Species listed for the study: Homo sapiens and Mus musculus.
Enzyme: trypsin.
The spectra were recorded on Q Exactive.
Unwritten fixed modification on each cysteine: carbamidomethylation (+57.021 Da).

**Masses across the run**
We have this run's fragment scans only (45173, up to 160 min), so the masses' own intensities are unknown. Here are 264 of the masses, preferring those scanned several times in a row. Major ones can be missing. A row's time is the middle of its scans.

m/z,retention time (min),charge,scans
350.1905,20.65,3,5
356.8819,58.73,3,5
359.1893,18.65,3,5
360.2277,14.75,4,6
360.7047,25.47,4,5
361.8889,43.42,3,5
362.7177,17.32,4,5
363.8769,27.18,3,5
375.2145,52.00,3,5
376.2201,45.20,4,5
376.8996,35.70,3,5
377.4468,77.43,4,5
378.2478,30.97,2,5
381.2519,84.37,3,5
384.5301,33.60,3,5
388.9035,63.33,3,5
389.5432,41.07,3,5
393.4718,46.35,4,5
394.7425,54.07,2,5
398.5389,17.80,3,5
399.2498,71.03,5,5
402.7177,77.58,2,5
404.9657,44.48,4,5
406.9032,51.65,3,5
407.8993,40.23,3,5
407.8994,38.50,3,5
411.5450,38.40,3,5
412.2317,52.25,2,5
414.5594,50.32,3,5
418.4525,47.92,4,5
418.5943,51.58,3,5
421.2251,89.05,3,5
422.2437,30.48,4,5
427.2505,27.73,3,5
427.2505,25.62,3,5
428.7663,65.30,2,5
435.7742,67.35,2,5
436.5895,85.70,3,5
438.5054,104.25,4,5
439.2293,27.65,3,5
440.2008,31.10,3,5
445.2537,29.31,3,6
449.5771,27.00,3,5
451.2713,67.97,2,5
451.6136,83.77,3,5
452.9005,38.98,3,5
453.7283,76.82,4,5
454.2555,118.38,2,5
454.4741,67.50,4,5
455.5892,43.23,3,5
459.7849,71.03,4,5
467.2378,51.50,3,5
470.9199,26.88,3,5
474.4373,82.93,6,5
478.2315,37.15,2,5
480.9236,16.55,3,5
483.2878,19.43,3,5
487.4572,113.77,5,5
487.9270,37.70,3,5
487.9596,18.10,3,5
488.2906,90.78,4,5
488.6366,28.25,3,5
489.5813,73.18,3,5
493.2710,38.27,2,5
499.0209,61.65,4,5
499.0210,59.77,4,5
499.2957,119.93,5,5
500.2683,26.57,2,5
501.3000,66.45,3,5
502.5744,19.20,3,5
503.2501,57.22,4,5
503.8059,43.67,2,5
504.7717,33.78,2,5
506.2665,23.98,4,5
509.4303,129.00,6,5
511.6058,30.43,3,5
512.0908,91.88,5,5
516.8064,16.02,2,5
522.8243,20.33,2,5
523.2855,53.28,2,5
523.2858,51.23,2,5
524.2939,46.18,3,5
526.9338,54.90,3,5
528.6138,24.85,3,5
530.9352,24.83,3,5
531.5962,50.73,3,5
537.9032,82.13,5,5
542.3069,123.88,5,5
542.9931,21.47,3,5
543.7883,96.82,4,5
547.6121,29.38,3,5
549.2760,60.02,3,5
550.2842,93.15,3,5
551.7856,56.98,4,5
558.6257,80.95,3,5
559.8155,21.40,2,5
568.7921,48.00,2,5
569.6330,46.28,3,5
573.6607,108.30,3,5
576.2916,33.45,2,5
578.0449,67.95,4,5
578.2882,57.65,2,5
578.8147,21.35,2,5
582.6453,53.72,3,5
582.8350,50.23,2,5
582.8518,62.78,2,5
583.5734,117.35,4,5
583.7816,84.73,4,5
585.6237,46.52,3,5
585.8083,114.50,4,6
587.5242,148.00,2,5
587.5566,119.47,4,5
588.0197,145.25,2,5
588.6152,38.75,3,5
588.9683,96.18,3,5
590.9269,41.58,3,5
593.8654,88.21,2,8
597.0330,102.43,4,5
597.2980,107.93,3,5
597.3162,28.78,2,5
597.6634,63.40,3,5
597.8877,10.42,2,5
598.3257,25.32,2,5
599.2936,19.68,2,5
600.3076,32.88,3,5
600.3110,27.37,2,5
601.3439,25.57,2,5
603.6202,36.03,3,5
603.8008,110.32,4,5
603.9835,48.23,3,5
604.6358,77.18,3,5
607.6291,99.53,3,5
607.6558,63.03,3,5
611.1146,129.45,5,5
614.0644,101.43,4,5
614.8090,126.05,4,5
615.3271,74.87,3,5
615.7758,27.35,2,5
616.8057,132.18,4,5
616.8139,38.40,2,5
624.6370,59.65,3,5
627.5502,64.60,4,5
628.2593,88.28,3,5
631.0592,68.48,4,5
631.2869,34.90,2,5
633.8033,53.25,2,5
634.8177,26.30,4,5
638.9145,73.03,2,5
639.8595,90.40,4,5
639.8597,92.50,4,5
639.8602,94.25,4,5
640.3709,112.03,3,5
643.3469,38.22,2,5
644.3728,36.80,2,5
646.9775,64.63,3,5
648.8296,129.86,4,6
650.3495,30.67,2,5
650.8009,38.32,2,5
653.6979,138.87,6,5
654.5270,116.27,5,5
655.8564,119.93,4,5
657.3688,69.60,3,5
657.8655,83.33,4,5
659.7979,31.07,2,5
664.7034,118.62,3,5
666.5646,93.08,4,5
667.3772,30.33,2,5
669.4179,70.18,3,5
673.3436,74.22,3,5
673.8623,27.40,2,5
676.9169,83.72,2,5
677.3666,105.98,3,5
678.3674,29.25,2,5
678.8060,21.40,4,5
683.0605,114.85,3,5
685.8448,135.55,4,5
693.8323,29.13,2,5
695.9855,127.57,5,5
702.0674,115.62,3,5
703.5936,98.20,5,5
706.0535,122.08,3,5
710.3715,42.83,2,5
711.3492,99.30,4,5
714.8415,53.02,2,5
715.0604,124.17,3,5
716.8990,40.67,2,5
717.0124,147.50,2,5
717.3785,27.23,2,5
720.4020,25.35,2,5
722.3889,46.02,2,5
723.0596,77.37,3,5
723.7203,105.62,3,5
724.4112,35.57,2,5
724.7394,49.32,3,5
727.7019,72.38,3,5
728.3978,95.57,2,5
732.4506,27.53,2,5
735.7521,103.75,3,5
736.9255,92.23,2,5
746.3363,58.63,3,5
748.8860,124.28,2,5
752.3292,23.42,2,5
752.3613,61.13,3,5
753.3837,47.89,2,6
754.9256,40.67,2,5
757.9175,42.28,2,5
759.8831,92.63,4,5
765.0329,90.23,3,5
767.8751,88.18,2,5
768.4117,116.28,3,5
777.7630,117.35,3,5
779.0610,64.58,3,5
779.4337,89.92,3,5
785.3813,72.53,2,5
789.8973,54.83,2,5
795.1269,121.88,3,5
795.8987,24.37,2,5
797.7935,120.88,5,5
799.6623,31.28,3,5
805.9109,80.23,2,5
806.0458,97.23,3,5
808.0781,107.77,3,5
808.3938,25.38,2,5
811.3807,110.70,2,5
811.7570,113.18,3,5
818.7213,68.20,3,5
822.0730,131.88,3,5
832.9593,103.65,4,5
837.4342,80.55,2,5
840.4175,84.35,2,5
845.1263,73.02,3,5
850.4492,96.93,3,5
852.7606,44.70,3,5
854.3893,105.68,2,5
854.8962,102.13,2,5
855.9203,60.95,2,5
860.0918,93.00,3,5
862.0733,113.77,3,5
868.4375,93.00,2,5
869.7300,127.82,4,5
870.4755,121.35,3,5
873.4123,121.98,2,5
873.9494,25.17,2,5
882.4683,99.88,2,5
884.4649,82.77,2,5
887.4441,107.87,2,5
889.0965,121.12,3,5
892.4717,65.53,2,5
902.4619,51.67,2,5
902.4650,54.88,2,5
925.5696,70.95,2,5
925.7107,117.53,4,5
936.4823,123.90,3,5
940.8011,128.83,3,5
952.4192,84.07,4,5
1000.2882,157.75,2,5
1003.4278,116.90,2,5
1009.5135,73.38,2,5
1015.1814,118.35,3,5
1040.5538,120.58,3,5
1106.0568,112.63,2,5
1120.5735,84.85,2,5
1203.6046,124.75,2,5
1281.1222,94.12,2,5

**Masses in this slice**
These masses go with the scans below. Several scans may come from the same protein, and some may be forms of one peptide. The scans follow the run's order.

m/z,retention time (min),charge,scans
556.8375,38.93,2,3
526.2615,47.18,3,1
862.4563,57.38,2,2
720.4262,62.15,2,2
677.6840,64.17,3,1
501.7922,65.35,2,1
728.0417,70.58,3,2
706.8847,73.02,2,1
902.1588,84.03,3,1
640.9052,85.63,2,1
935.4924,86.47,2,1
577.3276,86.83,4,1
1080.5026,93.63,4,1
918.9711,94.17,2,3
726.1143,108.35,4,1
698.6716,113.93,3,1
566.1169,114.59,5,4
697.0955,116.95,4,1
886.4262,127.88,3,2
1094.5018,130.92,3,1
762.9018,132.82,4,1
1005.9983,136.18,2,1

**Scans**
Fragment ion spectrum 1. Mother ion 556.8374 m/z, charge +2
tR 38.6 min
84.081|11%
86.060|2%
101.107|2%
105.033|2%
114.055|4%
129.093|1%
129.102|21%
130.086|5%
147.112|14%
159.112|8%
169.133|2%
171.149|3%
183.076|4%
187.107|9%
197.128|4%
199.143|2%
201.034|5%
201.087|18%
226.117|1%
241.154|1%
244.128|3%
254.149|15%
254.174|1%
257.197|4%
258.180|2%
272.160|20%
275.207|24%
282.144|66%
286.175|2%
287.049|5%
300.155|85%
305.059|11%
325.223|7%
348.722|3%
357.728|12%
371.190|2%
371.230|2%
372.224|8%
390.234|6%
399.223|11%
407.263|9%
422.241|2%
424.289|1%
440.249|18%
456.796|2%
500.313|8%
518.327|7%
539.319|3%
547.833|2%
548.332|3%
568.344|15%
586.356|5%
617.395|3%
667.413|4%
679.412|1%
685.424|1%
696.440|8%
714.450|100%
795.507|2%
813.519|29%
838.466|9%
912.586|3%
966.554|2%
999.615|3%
Peptide: [Acetyl]-ASVVPVKDKK (prob. 99%)
Source protein: a variant or close relative of ATP synthase F(0) complex subunit f, mitochondrial (ATP5MF, P56134)
Identified fragments:
imm K-17 84.081
a1 86.060
imm K 101.107
b1 114.055
y1-18 129.102
y1-17 130.086
y1 147.112
internal SV-28 159.112
internal VP-28 169.133
internal VV-28 171.149
b2-18 183.076
internal SV 187.107
internal VP 197.128
internal VV 199.143
b2 201.087
internal KD 244.128
y2-18 257.197
y2-17 258.180
a3 272.160
y2 275.207
b3-18 282.144
internal SVV 286.175
b3 300.155
internal PVK 325.223
y6-18^2+ 348.722
y6^2+ 357.728
a4 371.230
y3-18 372.224
y3 390.234
b4 399.223
y7^2+ 407.263
internal VPVK 424.289
internal PVKD 440.249
y8^2+ 456.796
y9^2+ 500.313
y4 518.327
p-18^2+ 547.833
p-18^2+ iso1 548.332
internal PVKDK 568.344
y5 617.395
y6-18 696.440
y6 714.450
y7-18 795.507
y7 813.519
b8 838.466
y8 912.586
b9 966.554
y9 999.615

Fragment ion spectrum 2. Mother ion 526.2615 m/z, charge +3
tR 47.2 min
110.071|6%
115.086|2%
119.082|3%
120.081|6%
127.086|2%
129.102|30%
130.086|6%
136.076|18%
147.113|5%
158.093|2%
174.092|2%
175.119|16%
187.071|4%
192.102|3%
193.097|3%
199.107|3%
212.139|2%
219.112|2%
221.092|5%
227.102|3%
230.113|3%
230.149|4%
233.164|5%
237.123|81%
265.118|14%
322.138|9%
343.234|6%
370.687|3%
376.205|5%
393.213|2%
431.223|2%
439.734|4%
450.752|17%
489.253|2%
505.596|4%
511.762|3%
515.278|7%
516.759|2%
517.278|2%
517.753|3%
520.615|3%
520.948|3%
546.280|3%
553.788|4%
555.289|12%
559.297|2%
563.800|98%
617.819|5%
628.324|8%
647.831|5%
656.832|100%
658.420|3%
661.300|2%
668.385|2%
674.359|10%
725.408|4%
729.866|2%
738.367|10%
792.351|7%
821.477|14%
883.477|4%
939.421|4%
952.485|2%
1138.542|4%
Peptide: TYGEPESAGPSRAVR (prob. 99%)
Source protein: Emerin (EMD, P50402)
Identified fragments:
imm Y 136.076
y1-17 158.093
y1 175.119
internal GE 187.071
internal YG-28 193.097
internal EP-28 199.107
internal YG 221.092
internal EP 227.102
a2 237.123
b2 265.118
b3 322.138
y9^2+ 450.752
y10^2+ 515.278
y11-17^2+ 555.289
y11^2+ 563.800
y12^2+ 628.324
y13-18^2+ 647.831
y13^2+ 656.832
y6-17 668.385
y7-17 725.408
y14^2+ 738.367
y9-17 883.477

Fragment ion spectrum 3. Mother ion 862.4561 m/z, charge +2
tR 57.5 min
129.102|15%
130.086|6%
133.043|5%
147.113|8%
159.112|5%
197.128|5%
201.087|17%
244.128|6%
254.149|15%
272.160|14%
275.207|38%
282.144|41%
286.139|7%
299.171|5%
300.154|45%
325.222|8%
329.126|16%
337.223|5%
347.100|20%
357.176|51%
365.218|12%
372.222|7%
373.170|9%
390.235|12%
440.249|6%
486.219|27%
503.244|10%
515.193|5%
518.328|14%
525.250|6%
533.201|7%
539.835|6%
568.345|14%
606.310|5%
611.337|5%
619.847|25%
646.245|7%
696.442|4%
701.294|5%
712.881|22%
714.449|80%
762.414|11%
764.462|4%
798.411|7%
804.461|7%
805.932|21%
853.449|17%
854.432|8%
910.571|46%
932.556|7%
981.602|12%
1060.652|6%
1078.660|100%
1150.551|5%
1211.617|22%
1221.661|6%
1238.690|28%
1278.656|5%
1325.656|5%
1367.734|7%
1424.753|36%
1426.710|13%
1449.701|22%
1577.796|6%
Peptide: [Acetyl]-ASVGECPAPVPVKDKK (prob. 99%)
Source protein: ATP synthase F(0) complex subunit f, mitochondrial (ATP5MF, P56134)
Identified fragments:
y1-18 129.102
y1-17 130.086
imm C(cam) 133.043
y1 147.113
internal PV 197.128
b2 201.087
internal KD 244.128
a3 272.160
y2 275.207
b3-18 282.144
internal VGE 286.139
b3 300.154
internal PVK 325.222
internal CPA 329.126
internal GEC 347.100
b4 357.176
internal PAPV 365.218
y3-18 372.222
internal SVGE 373.170
y3 390.235
internal PVKD 440.249
b5 486.219
y4 518.328
y10^2+ 539.835
internal PVKDK 568.345
y11-17^2+ 611.337
y11^2+ 619.847
b6 646.245
y6-18 696.442
y13^2+ 712.881
y6 714.449
y14^2+ 762.414
y15^2+ 805.932
p-18^2+ 853.449
y8 910.571
y9 981.602
y10-18 1060.652
y10 1078.660
y11-17 1221.661
y11 1238.690
y12 1367.734
y13 1424.753
b14 1449.701
b15 1577.796

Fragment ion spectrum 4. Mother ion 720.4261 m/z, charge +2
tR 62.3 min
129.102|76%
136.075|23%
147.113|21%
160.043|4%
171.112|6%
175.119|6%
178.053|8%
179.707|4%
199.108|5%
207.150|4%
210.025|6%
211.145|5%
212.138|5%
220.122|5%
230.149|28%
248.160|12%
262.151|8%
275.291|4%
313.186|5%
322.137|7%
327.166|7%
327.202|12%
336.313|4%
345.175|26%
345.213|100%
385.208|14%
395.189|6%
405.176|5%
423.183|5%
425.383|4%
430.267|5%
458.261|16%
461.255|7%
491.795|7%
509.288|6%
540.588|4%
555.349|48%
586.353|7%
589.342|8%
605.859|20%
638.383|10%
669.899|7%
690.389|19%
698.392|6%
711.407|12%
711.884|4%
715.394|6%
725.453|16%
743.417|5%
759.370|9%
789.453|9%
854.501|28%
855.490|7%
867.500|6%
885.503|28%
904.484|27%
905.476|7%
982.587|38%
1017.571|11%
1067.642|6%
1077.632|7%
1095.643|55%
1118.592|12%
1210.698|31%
Peptide: TKDIKEGIPLPTK (prob. 99%)
Source protein: Large ribosomal subunit protein uL11m (MRPL11, Q9Y3B7)
Identified fragments:
y1-18 129.102
y1 147.113
internal GI 171.112
internal PT 199.108
internal IP 211.145
b2-18 212.138
b2 230.149
y2 248.160
b3-18 327.166
y3-18 327.202
b3 345.175
y3 345.213
a4 430.267
b4 458.261
y9^2+ 491.795
y5 555.349
b5 586.353
y11^2+ 605.859
y12^2+ 669.899
b6 715.394
y7 725.453
y8 854.501
b8-18 867.500
b8 885.503
y9 982.587
a10 1067.642
b10-18 1077.632
b10 1095.643
y11 1210.698

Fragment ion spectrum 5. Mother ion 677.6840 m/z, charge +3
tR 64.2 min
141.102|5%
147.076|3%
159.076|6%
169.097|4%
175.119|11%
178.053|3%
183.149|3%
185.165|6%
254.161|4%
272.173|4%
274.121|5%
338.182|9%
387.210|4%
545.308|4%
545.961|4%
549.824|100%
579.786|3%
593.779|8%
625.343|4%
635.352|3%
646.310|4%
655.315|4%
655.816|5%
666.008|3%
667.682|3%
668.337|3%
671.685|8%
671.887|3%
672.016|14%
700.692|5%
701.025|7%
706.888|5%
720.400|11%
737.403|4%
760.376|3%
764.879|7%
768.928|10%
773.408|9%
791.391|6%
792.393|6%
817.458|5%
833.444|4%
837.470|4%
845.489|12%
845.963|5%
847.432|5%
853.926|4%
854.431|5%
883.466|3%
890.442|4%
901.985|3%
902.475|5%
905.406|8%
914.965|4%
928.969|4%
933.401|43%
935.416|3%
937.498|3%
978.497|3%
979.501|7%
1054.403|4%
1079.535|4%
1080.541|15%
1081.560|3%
Peptide: SSSSGGRGGAEPRPLPLSYR (prob. 90%)
Source protein: sn-1-specific diacylglycerol lipase ABHD11 (ABHD11, Q8NFV4)
Identified fragments:
a2 147.076
y1 175.119
internal PR 254.161
y2 338.182
y9^2+ 549.824
b13^2+ 593.779
y5 635.352
p-18^3+ 671.685
p-17^3+ 672.016
y13^2+ 706.888
y16-17^2+ 833.444
y7 845.489
b18^2+ 847.432
a11 905.406
b19^2+ 928.969
b11 933.401

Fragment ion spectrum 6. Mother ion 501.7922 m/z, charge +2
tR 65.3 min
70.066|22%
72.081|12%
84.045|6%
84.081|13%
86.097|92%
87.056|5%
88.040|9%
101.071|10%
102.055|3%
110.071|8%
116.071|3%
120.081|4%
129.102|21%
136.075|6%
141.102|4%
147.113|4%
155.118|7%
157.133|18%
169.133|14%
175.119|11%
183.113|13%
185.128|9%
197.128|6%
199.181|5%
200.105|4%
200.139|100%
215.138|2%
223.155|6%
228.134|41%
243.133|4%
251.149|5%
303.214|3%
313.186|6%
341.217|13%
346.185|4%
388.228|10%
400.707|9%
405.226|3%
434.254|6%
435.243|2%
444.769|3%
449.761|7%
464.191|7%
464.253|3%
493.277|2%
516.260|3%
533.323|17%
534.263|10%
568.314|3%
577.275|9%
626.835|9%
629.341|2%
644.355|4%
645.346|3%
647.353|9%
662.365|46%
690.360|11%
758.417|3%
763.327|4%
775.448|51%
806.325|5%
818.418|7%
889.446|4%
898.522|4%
Peptide: NLIEVMRK (prob. 99%)
Source protein: Sorting and assembly machinery component 50 homolog (SAMM50, Q9Y512)
Identified fragments:
imm V 72.081
imm E-18 84.045
imm K-17 84.081
imm L/I 86.097
a1 87.056
imm E 102.055
y1-18 129.102
y1 147.113
a2 200.139
internal IE-28 215.138
b2 228.134
internal IE 243.133
y2 303.214
b3 341.217
y6^2+ 388.228
y3 434.254
y7^2+ 444.769
p-17^2+ 493.277
internal EVMR 516.260
y4 533.323
y5-18 644.355
y5 662.365
y6-17 758.417
y6 775.448

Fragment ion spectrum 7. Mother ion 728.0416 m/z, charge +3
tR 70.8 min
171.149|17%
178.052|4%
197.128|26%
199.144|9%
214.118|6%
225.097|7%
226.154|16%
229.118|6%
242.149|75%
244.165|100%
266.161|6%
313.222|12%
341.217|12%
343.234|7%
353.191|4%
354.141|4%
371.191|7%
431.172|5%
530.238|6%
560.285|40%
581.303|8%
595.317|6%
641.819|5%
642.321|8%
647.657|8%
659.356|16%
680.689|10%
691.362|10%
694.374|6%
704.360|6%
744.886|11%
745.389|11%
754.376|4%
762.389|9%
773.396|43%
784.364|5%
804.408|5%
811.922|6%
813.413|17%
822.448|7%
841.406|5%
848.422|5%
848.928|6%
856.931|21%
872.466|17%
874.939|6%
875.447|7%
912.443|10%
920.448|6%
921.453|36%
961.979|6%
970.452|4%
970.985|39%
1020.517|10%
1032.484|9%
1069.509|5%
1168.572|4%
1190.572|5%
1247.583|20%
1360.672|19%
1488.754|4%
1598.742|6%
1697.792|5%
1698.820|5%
Peptide: AAVVESHKLGGTCVNVGCVPK (prob. 99%)
Source protein: Glutathione reductase, mitochondrial (GSR, P00390)
Identified fragments:
internal VV-28 171.149
internal VP 197.128
internal VV 199.144
internal VN 214.118
internal SH 225.097
y2-18 226.154
internal VE 229.118
b3 242.149
y2 244.165
internal HK 266.161
a4 313.222
b4 341.217
y3 343.234
internal SHK 353.191
internal ESH 354.141
internal NVGC 431.172
y5 560.285
y6-17 642.321
y18^3+ 647.657
y6 659.356
y20^3+ 704.360
y14^2+ 744.886
y14^2+ iso1 745.389
b15^2+ 762.389
y7 773.396
y15-18^2+ 804.408
b16^2+ 811.922
y15^2+ 813.413
b8 822.448
y16-17^2+ 848.422
y16-17^2+ iso1 848.928
y16^2+ 856.931
y8 872.466
y17-18^2+ 912.443
b18^2+ 920.448
y17^2+ 921.453
y18-18^2+ 961.979
y18^2+ 970.985
y19^2+ 1020.517
y9 1032.484
y11 1190.572
y12 1247.583
y13 1360.672
y14 1488.754

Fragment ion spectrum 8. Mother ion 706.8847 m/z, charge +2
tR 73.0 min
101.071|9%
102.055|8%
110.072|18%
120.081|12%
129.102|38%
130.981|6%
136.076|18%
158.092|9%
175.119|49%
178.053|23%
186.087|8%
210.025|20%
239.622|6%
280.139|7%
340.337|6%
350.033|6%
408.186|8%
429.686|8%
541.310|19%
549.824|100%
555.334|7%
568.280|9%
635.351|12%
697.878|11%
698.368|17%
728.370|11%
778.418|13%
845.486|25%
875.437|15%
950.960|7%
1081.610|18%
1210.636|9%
Against scan 5, this peptide measures about 618.28 Da lighter. Shared peaks include that scan's y1, y5, y7 and y9^2+.
Peptide: GGAEPRPLPLSYR (prob. 90%)
Source protein: sn-1-specific diacylglycerol lipase ABHD11 (ABHD11, Q8NFV4)
Identified fragments:
imm E 102.055
imm Y 136.076
a3 158.092
y1 175.119
b3 186.087
y3-17 408.186
y9-17^2+ 541.310
y9^2+ 549.824
b6 568.280
y5 635.351
p-18^2+ 697.878
p-17^2+ 698.368
b8 778.418
y7 845.486
y9-17 1081.610

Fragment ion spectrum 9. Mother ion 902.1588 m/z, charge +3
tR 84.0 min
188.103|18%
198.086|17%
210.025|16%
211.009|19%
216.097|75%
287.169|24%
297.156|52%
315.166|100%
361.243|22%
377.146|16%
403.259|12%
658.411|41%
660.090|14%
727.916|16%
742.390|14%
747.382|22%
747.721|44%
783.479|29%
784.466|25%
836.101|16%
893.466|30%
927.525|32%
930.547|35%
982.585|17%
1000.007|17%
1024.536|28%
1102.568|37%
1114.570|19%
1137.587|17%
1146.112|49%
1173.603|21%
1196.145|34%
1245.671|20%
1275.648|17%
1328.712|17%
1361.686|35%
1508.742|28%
Peptide: NTVVPTKKSQIFSTASDNQPTVTIK (prob. 90%)
Source protein: Endoplasmic reticulum chaperone BiP (HSPA5, P11021)
Identified fragments:
a2 188.103
b2-18 198.086
b2 216.097
a3 287.169
b3-18 297.156
b3 315.166
y3 361.243
y6 658.411
y10 1102.568
y21^2+ 1146.112
y11 1173.603
y13 1361.686
y14 1508.742

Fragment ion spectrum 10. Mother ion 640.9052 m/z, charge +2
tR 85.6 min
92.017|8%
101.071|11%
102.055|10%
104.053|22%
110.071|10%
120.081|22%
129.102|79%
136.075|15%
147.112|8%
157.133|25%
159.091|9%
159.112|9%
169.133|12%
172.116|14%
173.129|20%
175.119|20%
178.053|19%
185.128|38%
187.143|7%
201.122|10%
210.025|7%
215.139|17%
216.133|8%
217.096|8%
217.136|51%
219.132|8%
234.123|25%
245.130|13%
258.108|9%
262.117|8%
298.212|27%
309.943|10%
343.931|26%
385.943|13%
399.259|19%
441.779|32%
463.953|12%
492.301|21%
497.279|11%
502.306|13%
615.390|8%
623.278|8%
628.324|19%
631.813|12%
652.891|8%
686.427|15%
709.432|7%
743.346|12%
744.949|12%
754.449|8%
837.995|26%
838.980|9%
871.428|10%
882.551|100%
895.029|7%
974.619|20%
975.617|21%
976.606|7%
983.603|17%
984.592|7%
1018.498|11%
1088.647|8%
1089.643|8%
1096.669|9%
Peptide: ALLTPVAIAAGRK (prob. 99%)
Source protein: Glutathione reductase, mitochondrial (GSR, P00390)
Identified fragments:
y1-18 129.102
y1 147.112
a2 157.133
b2 185.128
b3 298.212
b4 399.259
y9^2+ 441.779
y10^2+ 492.301
y5 502.306
y6 615.390
y7 686.427
y9 882.551
y10 983.603
y11 1096.669

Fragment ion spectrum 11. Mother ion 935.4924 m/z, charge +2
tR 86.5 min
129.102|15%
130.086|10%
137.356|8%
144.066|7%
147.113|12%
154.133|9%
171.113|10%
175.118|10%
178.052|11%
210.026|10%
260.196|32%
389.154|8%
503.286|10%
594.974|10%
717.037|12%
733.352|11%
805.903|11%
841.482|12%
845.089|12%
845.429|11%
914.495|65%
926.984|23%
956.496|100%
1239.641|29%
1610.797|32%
Peptide: LIGRTWNDPSVQQDIK (prob. 90%)
Source protein: Endoplasmic reticulum chaperone BiP (HSPA5, P11021)
Identified fragments:
y1-18 129.102
y1-17 130.086
y1 147.113
internal IG 171.113
y2 260.196
y4 503.286
b14^2+ 805.903
b7 841.482
y8 914.495
p-17^2+ 926.984
b8 956.496
b11 1239.641
b14 1610.797

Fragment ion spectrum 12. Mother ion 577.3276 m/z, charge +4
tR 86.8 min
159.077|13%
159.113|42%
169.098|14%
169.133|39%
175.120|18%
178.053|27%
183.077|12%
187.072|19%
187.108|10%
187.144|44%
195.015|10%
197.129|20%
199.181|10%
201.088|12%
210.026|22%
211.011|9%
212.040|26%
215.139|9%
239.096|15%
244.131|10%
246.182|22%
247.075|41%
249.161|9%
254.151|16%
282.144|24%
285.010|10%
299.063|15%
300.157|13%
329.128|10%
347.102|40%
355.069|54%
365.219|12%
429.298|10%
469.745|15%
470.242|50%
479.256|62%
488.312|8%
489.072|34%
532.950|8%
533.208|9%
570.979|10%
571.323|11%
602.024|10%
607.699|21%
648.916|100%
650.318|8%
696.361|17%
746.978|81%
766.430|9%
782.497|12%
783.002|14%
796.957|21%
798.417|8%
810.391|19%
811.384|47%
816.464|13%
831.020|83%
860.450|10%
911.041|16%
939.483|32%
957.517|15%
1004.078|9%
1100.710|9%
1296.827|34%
Against scan 3, this peptide measures about 582.38 Da heavier. Recurring here: that scan's b2 and b3. Shifted by that mass, divided by the ion's charge: scan 3's y4 to 1100.710 (y9 here), y6 to 1296.827 (y11 here), y10^2+ to 831.020 (y15^2+ here), y11^2+ to 911.041 (y16^2+ here), y13^2+ to 1004.078 (y18^2+ here).
Peptide: [Acetyl]-ASVGECPAPVPVKDKKLLEVK (prob. 99%)
Source protein: ATP synthase F(0) complex subunit f, mitochondrial (ATP5MF, P56134)
Identified fragments:
b2-18 183.077
b2 201.088
internal SVG 244.131
y2 246.182
b3-18 282.144
b3 300.157
internal CPA 329.128
internal GEC 347.102
internal PAPV 365.219
y7^2+ 429.298
y4 488.312
y16^3+ 607.699
y11^2+ 648.916
y13^2+ 746.978
y14^2+ 782.497
y14^2+ iso1 783.002
y15^2+ 831.020
y16^2+ 911.041
b18-18^2+ 957.517
y18^2+ 1004.078
y9 1100.710
y11 1296.827

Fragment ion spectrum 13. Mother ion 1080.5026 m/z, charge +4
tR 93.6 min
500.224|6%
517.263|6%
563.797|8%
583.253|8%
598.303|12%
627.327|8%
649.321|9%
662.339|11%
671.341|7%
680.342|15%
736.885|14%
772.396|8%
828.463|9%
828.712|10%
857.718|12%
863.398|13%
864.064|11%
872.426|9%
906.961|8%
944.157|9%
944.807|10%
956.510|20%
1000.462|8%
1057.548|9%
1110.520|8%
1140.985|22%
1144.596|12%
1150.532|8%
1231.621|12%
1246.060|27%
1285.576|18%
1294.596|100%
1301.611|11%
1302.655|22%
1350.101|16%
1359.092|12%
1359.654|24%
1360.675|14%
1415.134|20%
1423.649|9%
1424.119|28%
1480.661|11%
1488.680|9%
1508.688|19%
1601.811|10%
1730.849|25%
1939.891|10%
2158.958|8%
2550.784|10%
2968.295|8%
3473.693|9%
Peptide: LAGSTRELQTSSAGLEEPPLPEDHQEEDDNLQRQQQGQS picked at isotope +1 (prob. 90%)
Source protein: Evolutionarily conserved signaling intermediate in Toll pathway, mitochondrial (ECSIT, Q9BQ95)
Identified fragments:
b11-18^2+ 563.797
internal PPLPED 649.321
b14-18^2+ 671.341
b14^2+ 680.342
b15^2+ 736.885
b8 828.463
y22^3+ 863.398
b9 956.510
b10 1057.548
y19^2+ 1140.985
b11 1144.596
b12 1231.621
y21^2+ 1246.060
y22-18^2+ 1285.576
y22^2+ 1294.596
y11 1301.611
b13 1302.655
y23-18^2+ 1350.101
y23^2+ 1359.092
y36^3+ 1359.654
y24-17^2+ 1415.134
y24^2+ 1423.649
y26^2+ 1508.688
b16 1601.811
b17 1730.849

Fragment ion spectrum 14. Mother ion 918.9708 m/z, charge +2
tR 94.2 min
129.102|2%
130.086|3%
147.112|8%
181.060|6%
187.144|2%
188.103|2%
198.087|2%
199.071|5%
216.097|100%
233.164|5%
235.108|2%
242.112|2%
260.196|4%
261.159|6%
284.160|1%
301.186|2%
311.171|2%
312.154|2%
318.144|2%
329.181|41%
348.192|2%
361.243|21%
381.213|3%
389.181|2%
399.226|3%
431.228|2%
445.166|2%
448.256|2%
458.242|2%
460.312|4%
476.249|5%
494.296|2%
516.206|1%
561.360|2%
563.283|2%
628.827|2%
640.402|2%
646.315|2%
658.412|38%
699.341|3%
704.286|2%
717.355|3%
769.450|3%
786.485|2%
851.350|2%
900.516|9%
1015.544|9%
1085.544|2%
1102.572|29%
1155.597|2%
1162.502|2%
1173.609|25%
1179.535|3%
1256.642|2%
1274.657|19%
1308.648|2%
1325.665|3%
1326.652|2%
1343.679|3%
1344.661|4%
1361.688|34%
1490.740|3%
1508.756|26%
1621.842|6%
Compared with scan 9, the neutral mass is about 867.53 Da lighter. Recurring here: scan 9's y3, y6, y10, y11, y13 and y14.
Peptide: SQIFSTASDNQPTVTIK (prob. 99%)
Source protein: Endoplasmic reticulum chaperone BiP (HSPA5, P11021)
Identified fragments:
y1-18 129.102
y1-17 130.086
y1 147.112
a2 188.103
b2-18 198.087
b2-17 199.071
b2 216.097
internal IF-28 233.164
internal FS 235.108
y2 260.196
internal IF 261.159
a3 301.186
b3-18 311.171
b3-17 312.154
b3 329.181
internal IFS 348.192
y3 361.243
internal PTVT 399.226
internal SDNQ 445.166
a4 448.256
b4-18 458.242
y4 460.312
b4 476.249
y5 561.360
b5 563.283
y12-18^2+ 628.827
y6-18 640.402
b6-18 646.315
y6 658.412
b7-18 717.355
y7-17 769.450
y8 900.516
y9 1015.544
y10-17 1085.544
y10 1102.572
y11-18 1155.597
b11-17 1162.502
y11 1173.609
b11 1179.535
y12-18 1256.642
y12 1274.657
y13-18 1343.679
y13-17 1344.661
y13 1361.688
y14-18 1490.740
y14 1508.756
y15 1621.842

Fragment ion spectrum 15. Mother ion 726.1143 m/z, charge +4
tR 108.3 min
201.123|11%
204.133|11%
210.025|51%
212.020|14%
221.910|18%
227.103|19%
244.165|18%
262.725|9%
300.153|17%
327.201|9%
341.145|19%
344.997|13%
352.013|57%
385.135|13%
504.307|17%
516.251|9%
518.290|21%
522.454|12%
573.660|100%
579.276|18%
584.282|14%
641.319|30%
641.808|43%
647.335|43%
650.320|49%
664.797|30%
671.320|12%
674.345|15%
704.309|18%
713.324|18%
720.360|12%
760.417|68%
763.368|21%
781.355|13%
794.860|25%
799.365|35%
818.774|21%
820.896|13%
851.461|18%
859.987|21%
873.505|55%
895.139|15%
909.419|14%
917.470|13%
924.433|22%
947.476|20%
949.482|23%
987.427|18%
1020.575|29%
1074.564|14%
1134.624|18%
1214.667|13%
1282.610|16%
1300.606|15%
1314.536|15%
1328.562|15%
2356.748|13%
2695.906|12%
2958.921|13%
Peptide: QAALKSHYADVDPENQNFLLESNLGK (prob. 90%)
Source protein: Sodium-coupled neutral amino acid symporter 2 (SLC38A2, Q96QD8)
Identified fragments:
y2 204.133
internal PEN 341.145
y5 518.290
b12-18^2+ 641.319
b12-17^2+ 641.808
y6 647.335
b12^2+ 650.320
y7 760.417
b14^2+ 763.368
y8 873.505
y9 1020.575
y10 1134.624
b12-17 1282.610

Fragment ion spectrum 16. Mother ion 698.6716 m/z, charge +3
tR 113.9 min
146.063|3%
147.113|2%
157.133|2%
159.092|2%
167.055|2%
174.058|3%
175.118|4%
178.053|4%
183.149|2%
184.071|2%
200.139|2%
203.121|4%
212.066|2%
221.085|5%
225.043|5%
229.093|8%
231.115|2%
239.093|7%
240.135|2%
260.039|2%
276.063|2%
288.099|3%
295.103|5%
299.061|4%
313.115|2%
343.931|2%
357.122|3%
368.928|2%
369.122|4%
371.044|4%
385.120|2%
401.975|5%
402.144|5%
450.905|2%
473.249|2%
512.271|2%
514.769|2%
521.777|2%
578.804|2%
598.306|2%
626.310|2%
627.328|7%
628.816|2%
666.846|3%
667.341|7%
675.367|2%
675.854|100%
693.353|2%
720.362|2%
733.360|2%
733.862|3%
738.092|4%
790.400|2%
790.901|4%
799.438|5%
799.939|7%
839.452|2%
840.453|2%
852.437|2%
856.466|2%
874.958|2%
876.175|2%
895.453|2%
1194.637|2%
Peptide: [Acetyl]-MNNLNDPPNWNIRPNSR (prob. 99%)
Source protein: Coiled-coil domain-containing protein 127 (CCDC127, Q96BQ5)
Identified fragments:
a1 146.063
imm W 159.092
b1 174.058
y1 175.118
internal NN 229.093
b2 288.099
b3-17 385.120
b3 402.144
y4 473.249
y8^2+ 521.777
y9^2+ 578.804
y10^2+ 627.328
y11-18^2+ 666.846
y11-17^2+ 667.341
y11^2+ 675.854
y12^2+ 733.360
y12^2+ iso1 733.862
y13^2+ 790.400
y13^2+ iso1 790.901
y7-17 839.452
y7 856.466
y15-17^2+ 895.453

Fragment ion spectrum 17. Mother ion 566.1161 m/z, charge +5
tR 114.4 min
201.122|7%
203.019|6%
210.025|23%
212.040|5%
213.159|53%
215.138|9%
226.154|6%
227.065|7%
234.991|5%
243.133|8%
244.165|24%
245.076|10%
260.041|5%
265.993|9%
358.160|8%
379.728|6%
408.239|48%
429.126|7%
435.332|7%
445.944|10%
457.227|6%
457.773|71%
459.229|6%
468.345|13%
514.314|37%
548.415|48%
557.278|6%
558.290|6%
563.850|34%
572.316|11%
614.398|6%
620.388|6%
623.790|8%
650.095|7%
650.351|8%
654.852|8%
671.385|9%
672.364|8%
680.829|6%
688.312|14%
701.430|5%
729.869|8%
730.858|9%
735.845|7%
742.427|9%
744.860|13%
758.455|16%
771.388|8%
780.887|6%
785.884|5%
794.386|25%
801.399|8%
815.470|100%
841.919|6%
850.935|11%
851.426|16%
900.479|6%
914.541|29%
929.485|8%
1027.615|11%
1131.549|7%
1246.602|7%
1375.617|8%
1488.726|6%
Peptide: VLEDSDLKKSDIDEIVLVGGSTRIPK (prob. 99%)
Source protein: Endoplasmic reticulum chaperone BiP (HSPA5, P11021)
Identified fragments:
b2 213.159
internal LE-28 215.138
y2-18 226.154
internal ED-18 227.065
internal LE 243.133
y2 244.165
internal ED 245.076
internal LED 358.160
y7^2+ 379.728
y8^2+ 408.239
b4 457.227
y9^2+ 457.773
y10^2+ 514.314
y11^2+ 563.850
y5 614.398
y12^2+ 620.388
y6 701.430
b13^2+ 729.869
y14^2+ 742.427
y7 758.455
b14-17^2+ 785.884
b14^2+ 794.386
y8 815.470
b15-18^2+ 841.919
b15^2+ 850.935
y9 914.541
y10 1027.615

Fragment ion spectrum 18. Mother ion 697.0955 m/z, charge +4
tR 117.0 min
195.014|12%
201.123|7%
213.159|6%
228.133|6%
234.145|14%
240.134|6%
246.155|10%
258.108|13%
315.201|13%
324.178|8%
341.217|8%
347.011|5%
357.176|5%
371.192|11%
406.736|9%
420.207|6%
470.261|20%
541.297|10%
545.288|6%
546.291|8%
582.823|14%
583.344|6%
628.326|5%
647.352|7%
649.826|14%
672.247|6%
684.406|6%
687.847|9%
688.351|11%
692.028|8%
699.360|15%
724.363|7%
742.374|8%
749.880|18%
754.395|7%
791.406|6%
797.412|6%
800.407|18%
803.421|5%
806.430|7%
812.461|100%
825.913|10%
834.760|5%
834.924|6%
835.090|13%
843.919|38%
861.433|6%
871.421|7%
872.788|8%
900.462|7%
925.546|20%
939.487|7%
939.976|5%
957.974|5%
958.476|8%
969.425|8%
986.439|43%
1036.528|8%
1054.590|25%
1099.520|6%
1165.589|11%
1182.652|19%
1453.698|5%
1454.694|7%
Peptide: KVSPESNEDISTTVVYRMESLGEKS (prob. 99%)
Source protein: Isoform 3 of Glutaminase kidney isoform, mitochondrial (GLS, O94925-3)
Identified fragments:
y2 234.145
b3 315.201
y4 420.207
b5 541.297
b6 628.326
y11^2+ 649.826
internal PESNED 672.247
y12^2+ 699.360
b7-18 724.363
b7 742.374
y13^2+ 749.880
y14-18^2+ 791.406
y14^2+ 800.407
y15-18^2+ 834.924
y15^2+ 843.919
b8 871.421
y16^2+ 900.462
y17^2+ 957.974
y17^2+ iso1 958.476
b9-17 969.425
b9 986.439
y9 1036.528
b10 1099.520
Likely co-fragmented peptide: IVQELPQLLDAR/2 at m/z 697.90, with b2 213.159, y2 246.155, b3 341.217, b4 470.261, b5 583.344, y7 812.461, y8 925.546, y9 1054.590, y10 1182.652

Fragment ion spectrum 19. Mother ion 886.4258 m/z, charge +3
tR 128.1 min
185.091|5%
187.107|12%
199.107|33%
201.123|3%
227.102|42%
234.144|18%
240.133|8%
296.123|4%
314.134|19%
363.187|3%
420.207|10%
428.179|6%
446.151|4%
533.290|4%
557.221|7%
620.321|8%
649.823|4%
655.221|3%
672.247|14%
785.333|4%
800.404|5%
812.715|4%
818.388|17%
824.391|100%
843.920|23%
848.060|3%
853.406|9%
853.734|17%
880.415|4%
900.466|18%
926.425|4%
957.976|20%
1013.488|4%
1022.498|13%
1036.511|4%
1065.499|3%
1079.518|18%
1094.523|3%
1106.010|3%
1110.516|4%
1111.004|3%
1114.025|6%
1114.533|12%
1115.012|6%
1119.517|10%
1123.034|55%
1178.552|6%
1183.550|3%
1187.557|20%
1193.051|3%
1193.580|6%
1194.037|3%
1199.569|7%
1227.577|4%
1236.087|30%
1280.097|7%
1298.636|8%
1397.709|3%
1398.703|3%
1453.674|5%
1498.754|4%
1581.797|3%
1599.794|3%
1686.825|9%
Relative to scan 18, the neutral mass is about 128.10 Da lighter. Shared peaks include scan 18's y2, y4, y9, y11^2+, y14^2+, y15^2+, y16^2+ and y17^2+. Moved by the same mass: scan 18's b3 to 187.107 (b2 here).
Peptide: VSPESNEDISTTVVYRMESLGEKS (prob. 99%)
Source protein: Isoform 3 of Glutaminase kidney isoform, mitochondrial (GLS, O94925-3)
Identified fragments:
internal SP 185.091
b2 187.107
internal PE-28 199.107
internal IS 201.123
internal PE 227.102
y2 234.144
internal SPE-18 296.123
internal SPE 314.134
y3 363.187
y4 420.207
internal PESN 428.179
internal SNED 446.151
y5 533.290
internal PESNE 557.221
y6 620.321
y11^2+ 649.823
internal PESNED 672.247
y14^2+ 800.404
y22^3+ 824.391
y15^2+ 843.920
y23^3+ 853.406
y23^3+ iso1 853.734
y8 880.415
y16^2+ 900.466
y17^2+ 957.976
y18-18^2+ 1013.488
y18^2+ 1022.498
y9 1036.511
y19^2+ 1079.518
b20-18^2+ 1110.516
y20-18^2+ 1114.025
y20-18^2+ iso1 1114.533
y20^2+ 1123.034
y21-18^2+ 1178.552
y21^2+ 1187.557
y10 1199.569
y22-17^2+ 1227.577
y22^2+ 1236.087
y11 1298.636
y12 1397.709
y12 iso1 1398.703
y13 1498.754
y14-18 1581.797
y14 1599.794
y15 1686.825

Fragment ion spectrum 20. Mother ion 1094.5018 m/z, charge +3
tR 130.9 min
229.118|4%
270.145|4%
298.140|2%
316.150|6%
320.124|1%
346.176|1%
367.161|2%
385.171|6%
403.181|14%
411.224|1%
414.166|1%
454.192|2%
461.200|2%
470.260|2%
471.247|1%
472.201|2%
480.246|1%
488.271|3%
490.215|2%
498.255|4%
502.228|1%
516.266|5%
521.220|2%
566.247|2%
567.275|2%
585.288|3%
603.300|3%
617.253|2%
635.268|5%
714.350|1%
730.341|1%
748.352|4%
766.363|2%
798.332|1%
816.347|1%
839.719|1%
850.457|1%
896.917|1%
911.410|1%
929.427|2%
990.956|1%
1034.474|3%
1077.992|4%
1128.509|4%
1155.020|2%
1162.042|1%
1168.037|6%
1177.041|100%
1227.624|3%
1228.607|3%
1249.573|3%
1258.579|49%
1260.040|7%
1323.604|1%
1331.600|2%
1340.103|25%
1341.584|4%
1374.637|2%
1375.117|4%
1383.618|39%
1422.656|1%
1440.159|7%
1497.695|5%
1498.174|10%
Peptide: SSLDLSYYPTSSSTSFMSSSSSSSSWLTRR (prob. 90%)
Source protein: Emerin (EMD, P50402)
Identified fragments:
internal LD 229.118
b3-18 270.145
internal SLD-18 298.140
internal SLD 316.150
b4-18 385.171
b4 403.181
internal SYY 414.166
a5 488.271
b5-18 498.255
b5 516.266
b6-18 585.288
b6 603.300
y13^2+ 714.350
b7-18 748.352
b7 766.363
y16^2+ 896.917
b8-18 911.410
b8 929.427
y18^2+ 990.956
y19^2+ 1034.474
y20^2+ 1077.992
y21^2+ 1128.509
y22-18^2+ 1168.037
y22^2+ 1177.041
y23-18^2+ 1249.573
y23^2+ 1258.579
y24-17^2+ 1331.600
y24^2+ 1340.103
y25-17^2+ 1375.117
y25^2+ 1383.618
y26^2+ 1440.159

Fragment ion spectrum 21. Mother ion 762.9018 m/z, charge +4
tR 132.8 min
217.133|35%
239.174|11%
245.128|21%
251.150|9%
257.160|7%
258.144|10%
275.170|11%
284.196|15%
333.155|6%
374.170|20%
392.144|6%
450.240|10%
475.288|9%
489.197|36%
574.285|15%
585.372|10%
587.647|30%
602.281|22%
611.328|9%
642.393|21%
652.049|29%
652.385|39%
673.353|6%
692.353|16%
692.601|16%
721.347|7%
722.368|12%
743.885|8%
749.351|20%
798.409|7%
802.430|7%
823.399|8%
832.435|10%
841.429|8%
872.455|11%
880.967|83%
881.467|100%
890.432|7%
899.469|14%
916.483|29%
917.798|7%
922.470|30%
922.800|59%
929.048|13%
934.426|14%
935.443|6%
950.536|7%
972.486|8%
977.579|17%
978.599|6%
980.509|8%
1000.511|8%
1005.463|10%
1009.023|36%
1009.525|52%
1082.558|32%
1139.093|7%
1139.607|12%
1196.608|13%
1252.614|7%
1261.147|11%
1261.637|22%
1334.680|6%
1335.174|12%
Peptide: ALVPFEDLFGQAPGGERDKASFLQTVQK (prob. 99%)
Source protein: Evolutionarily conserved signaling intermediate in Toll pathway, mitochondrial (ECSIT, Q9BQ95)
Identified fragments:
y2-18 257.160
y2-17 258.144
y2 275.170
b3 284.196
internal FGQ 333.155
internal PFE 374.170
internal FED 392.144
y4 475.288
internal PFED 489.197
y16^3+ 587.647
internal PFEDL 602.281
y17^3+ 611.328
internal PFEDLF 749.351
y15^2+ 832.435
y16-17^2+ 872.455
y16^2+ 880.967
y16^2+ iso1 881.467
y17^2+ 916.483
y25^3+ 922.470
y25^3+ iso1 922.800
y8 950.536
y18^2+ 980.509
y19-17^2+ 1000.511
y19^2+ 1009.023
y19^2+ iso1 1009.525
y20^2+ 1082.558
y21^2+ 1139.093
y22^2+ 1196.608
y23-17^2+ 1252.614
y23^2+ 1261.147
y24^2+ 1334.680
y24^2+ iso1 1335.174

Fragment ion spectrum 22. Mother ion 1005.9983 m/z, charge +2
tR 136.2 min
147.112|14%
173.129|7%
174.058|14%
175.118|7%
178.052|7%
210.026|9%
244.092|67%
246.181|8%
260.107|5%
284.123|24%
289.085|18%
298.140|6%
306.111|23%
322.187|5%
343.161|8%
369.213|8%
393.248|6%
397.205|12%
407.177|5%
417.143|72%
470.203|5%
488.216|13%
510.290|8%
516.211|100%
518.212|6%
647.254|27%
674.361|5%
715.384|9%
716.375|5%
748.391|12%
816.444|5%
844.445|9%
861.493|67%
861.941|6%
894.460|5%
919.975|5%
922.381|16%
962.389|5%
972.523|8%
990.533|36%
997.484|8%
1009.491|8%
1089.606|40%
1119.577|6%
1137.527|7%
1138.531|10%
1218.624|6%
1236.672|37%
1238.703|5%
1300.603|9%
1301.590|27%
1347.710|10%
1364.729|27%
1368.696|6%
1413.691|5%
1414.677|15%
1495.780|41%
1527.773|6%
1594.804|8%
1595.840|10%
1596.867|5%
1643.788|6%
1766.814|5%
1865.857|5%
Peptide: [Acetyl]-MDQVMQFVEPSRQFVK (prob. 90%)
Source protein: Protein transport protein Sec61 subunit gamma (SEC61G, P60059)
Identified fragments:
y1 147.112
b1 174.058
internal DQ 244.092
y2 246.181
internal MQ 260.107
b2 289.085
internal DQV 343.161
y3 393.248
internal MQF 407.177
b3 417.143
a4 488.216
b4 516.211
b5 647.254
y11-17^2+ 674.361
internal PSRQFV 715.384
y12^2+ 748.391
y7 861.493
b7 922.381
y8-18 972.523
y8 990.533
p-17^2+ 997.484
y9 1089.606
y10 1236.672
y11-17 1347.710
y11 1364.729
y12 1495.780

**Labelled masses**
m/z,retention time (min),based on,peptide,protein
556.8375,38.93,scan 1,[Acetyl]-ASVVPVKDKK,a variant or close relative of ATP5MF
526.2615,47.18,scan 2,TYGEPESAGPSRAVR,EMD
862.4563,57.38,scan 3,[Acetyl]-ASVGECPAPVPVKDKK,ATP5MF
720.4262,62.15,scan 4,TKDIKEGIPLPTK,MRPL11
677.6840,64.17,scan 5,SSSSGGRGGAEPRPLPLSYR,ABHD11
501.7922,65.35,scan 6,NLIEVMRK,SAMM50
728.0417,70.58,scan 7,AAVVESHKLGGTCVNVGCVPK,GSR
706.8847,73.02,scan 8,GGAEPRPLPLSYR,ABHD11
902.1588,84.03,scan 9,NTVVPTKKSQIFSTASDNQPTVTIK,HSPA5
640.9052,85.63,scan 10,ALLTPVAIAAGRK,GSR
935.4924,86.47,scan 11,LIGRTWNDPSVQQDIK,HSPA5
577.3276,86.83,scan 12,[Acetyl]-ASVGECPAPVPVKDKKLLEVK,ATP5MF
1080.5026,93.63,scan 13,LAGSTRELQTSSAGLEEPPLPEDHQEEDDNLQRQQQGQS picked at isotope +1,ECSIT
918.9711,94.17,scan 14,SQIFSTASDNQPTVTIK,HSPA5
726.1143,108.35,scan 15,QAALKSHYADVDPENQNFLLESNLGK,SLC38A2
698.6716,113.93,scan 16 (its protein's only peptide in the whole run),[Acetyl]-MNNLNDPPNWNIRPNSR,CCDC127 (rests on one peptide)
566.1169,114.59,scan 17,VLEDSDLKKSDIDEIVLVGGSTRIPK,HSPA5
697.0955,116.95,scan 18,KVSPESNEDISTTVVYRMESLGEKS,GLS
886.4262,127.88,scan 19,VSPESNEDISTTVVYRMESLGEKS,GLS
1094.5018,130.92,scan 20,SSLDLSYYPTSSSTSFMSSSSSSSSWLTRR,EMD
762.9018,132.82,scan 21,ALVPFEDLFGQAPGGERDKASFLQTVQK,ECSIT
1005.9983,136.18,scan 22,[Acetyl]-MDQVMQFVEPSRQFVK,SEC61G

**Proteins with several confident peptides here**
- Scans 1, 3 and 12: 3 peptides of ATP synthase F(0) complex subunit f, mitochondrial (ATP5MF, P56134) or of its close relatives.
- Scans 2 and 20: 2 peptides of Emerin (EMD, P50402). These scans cover residues 104-118 and 175-204 of its 254 residues.
- Scans 5 and 8: 2 peptides of sn-1-specific diacylglycerol lipase ABHD11 (ABHD11, Q8NFV4). These scans cover residues 30-49 of its 306 residues.
- Scans 7 and 10: 2 peptides of Glutathione reductase, mitochondrial (GSR, P00390). These scans cover residues 90-110 and 380-392 of its 522 residues.
- Scans 9, 11, 14 and 17: 4 peptides of Endoplasmic reticulum chaperone BiP (HSPA5, P11021). These scans cover residues 98-113, 345-370 and 440-464 of its 654 residues.
- Scans 13 and 21: 2 peptides of Evolutionarily conserved signaling intermediate in Toll pathway, mitochondrial (ECSIT, Q9BQ95). These scans cover residues 68-95 and 393-431 of its 431 residues.
- Scans 18 and 19: 2 peptides of Isoform 3 of Glutaminase kidney isoform, mitochondrial (GLS, O94925-3). These scans cover residues 574-598 of its 598 residues.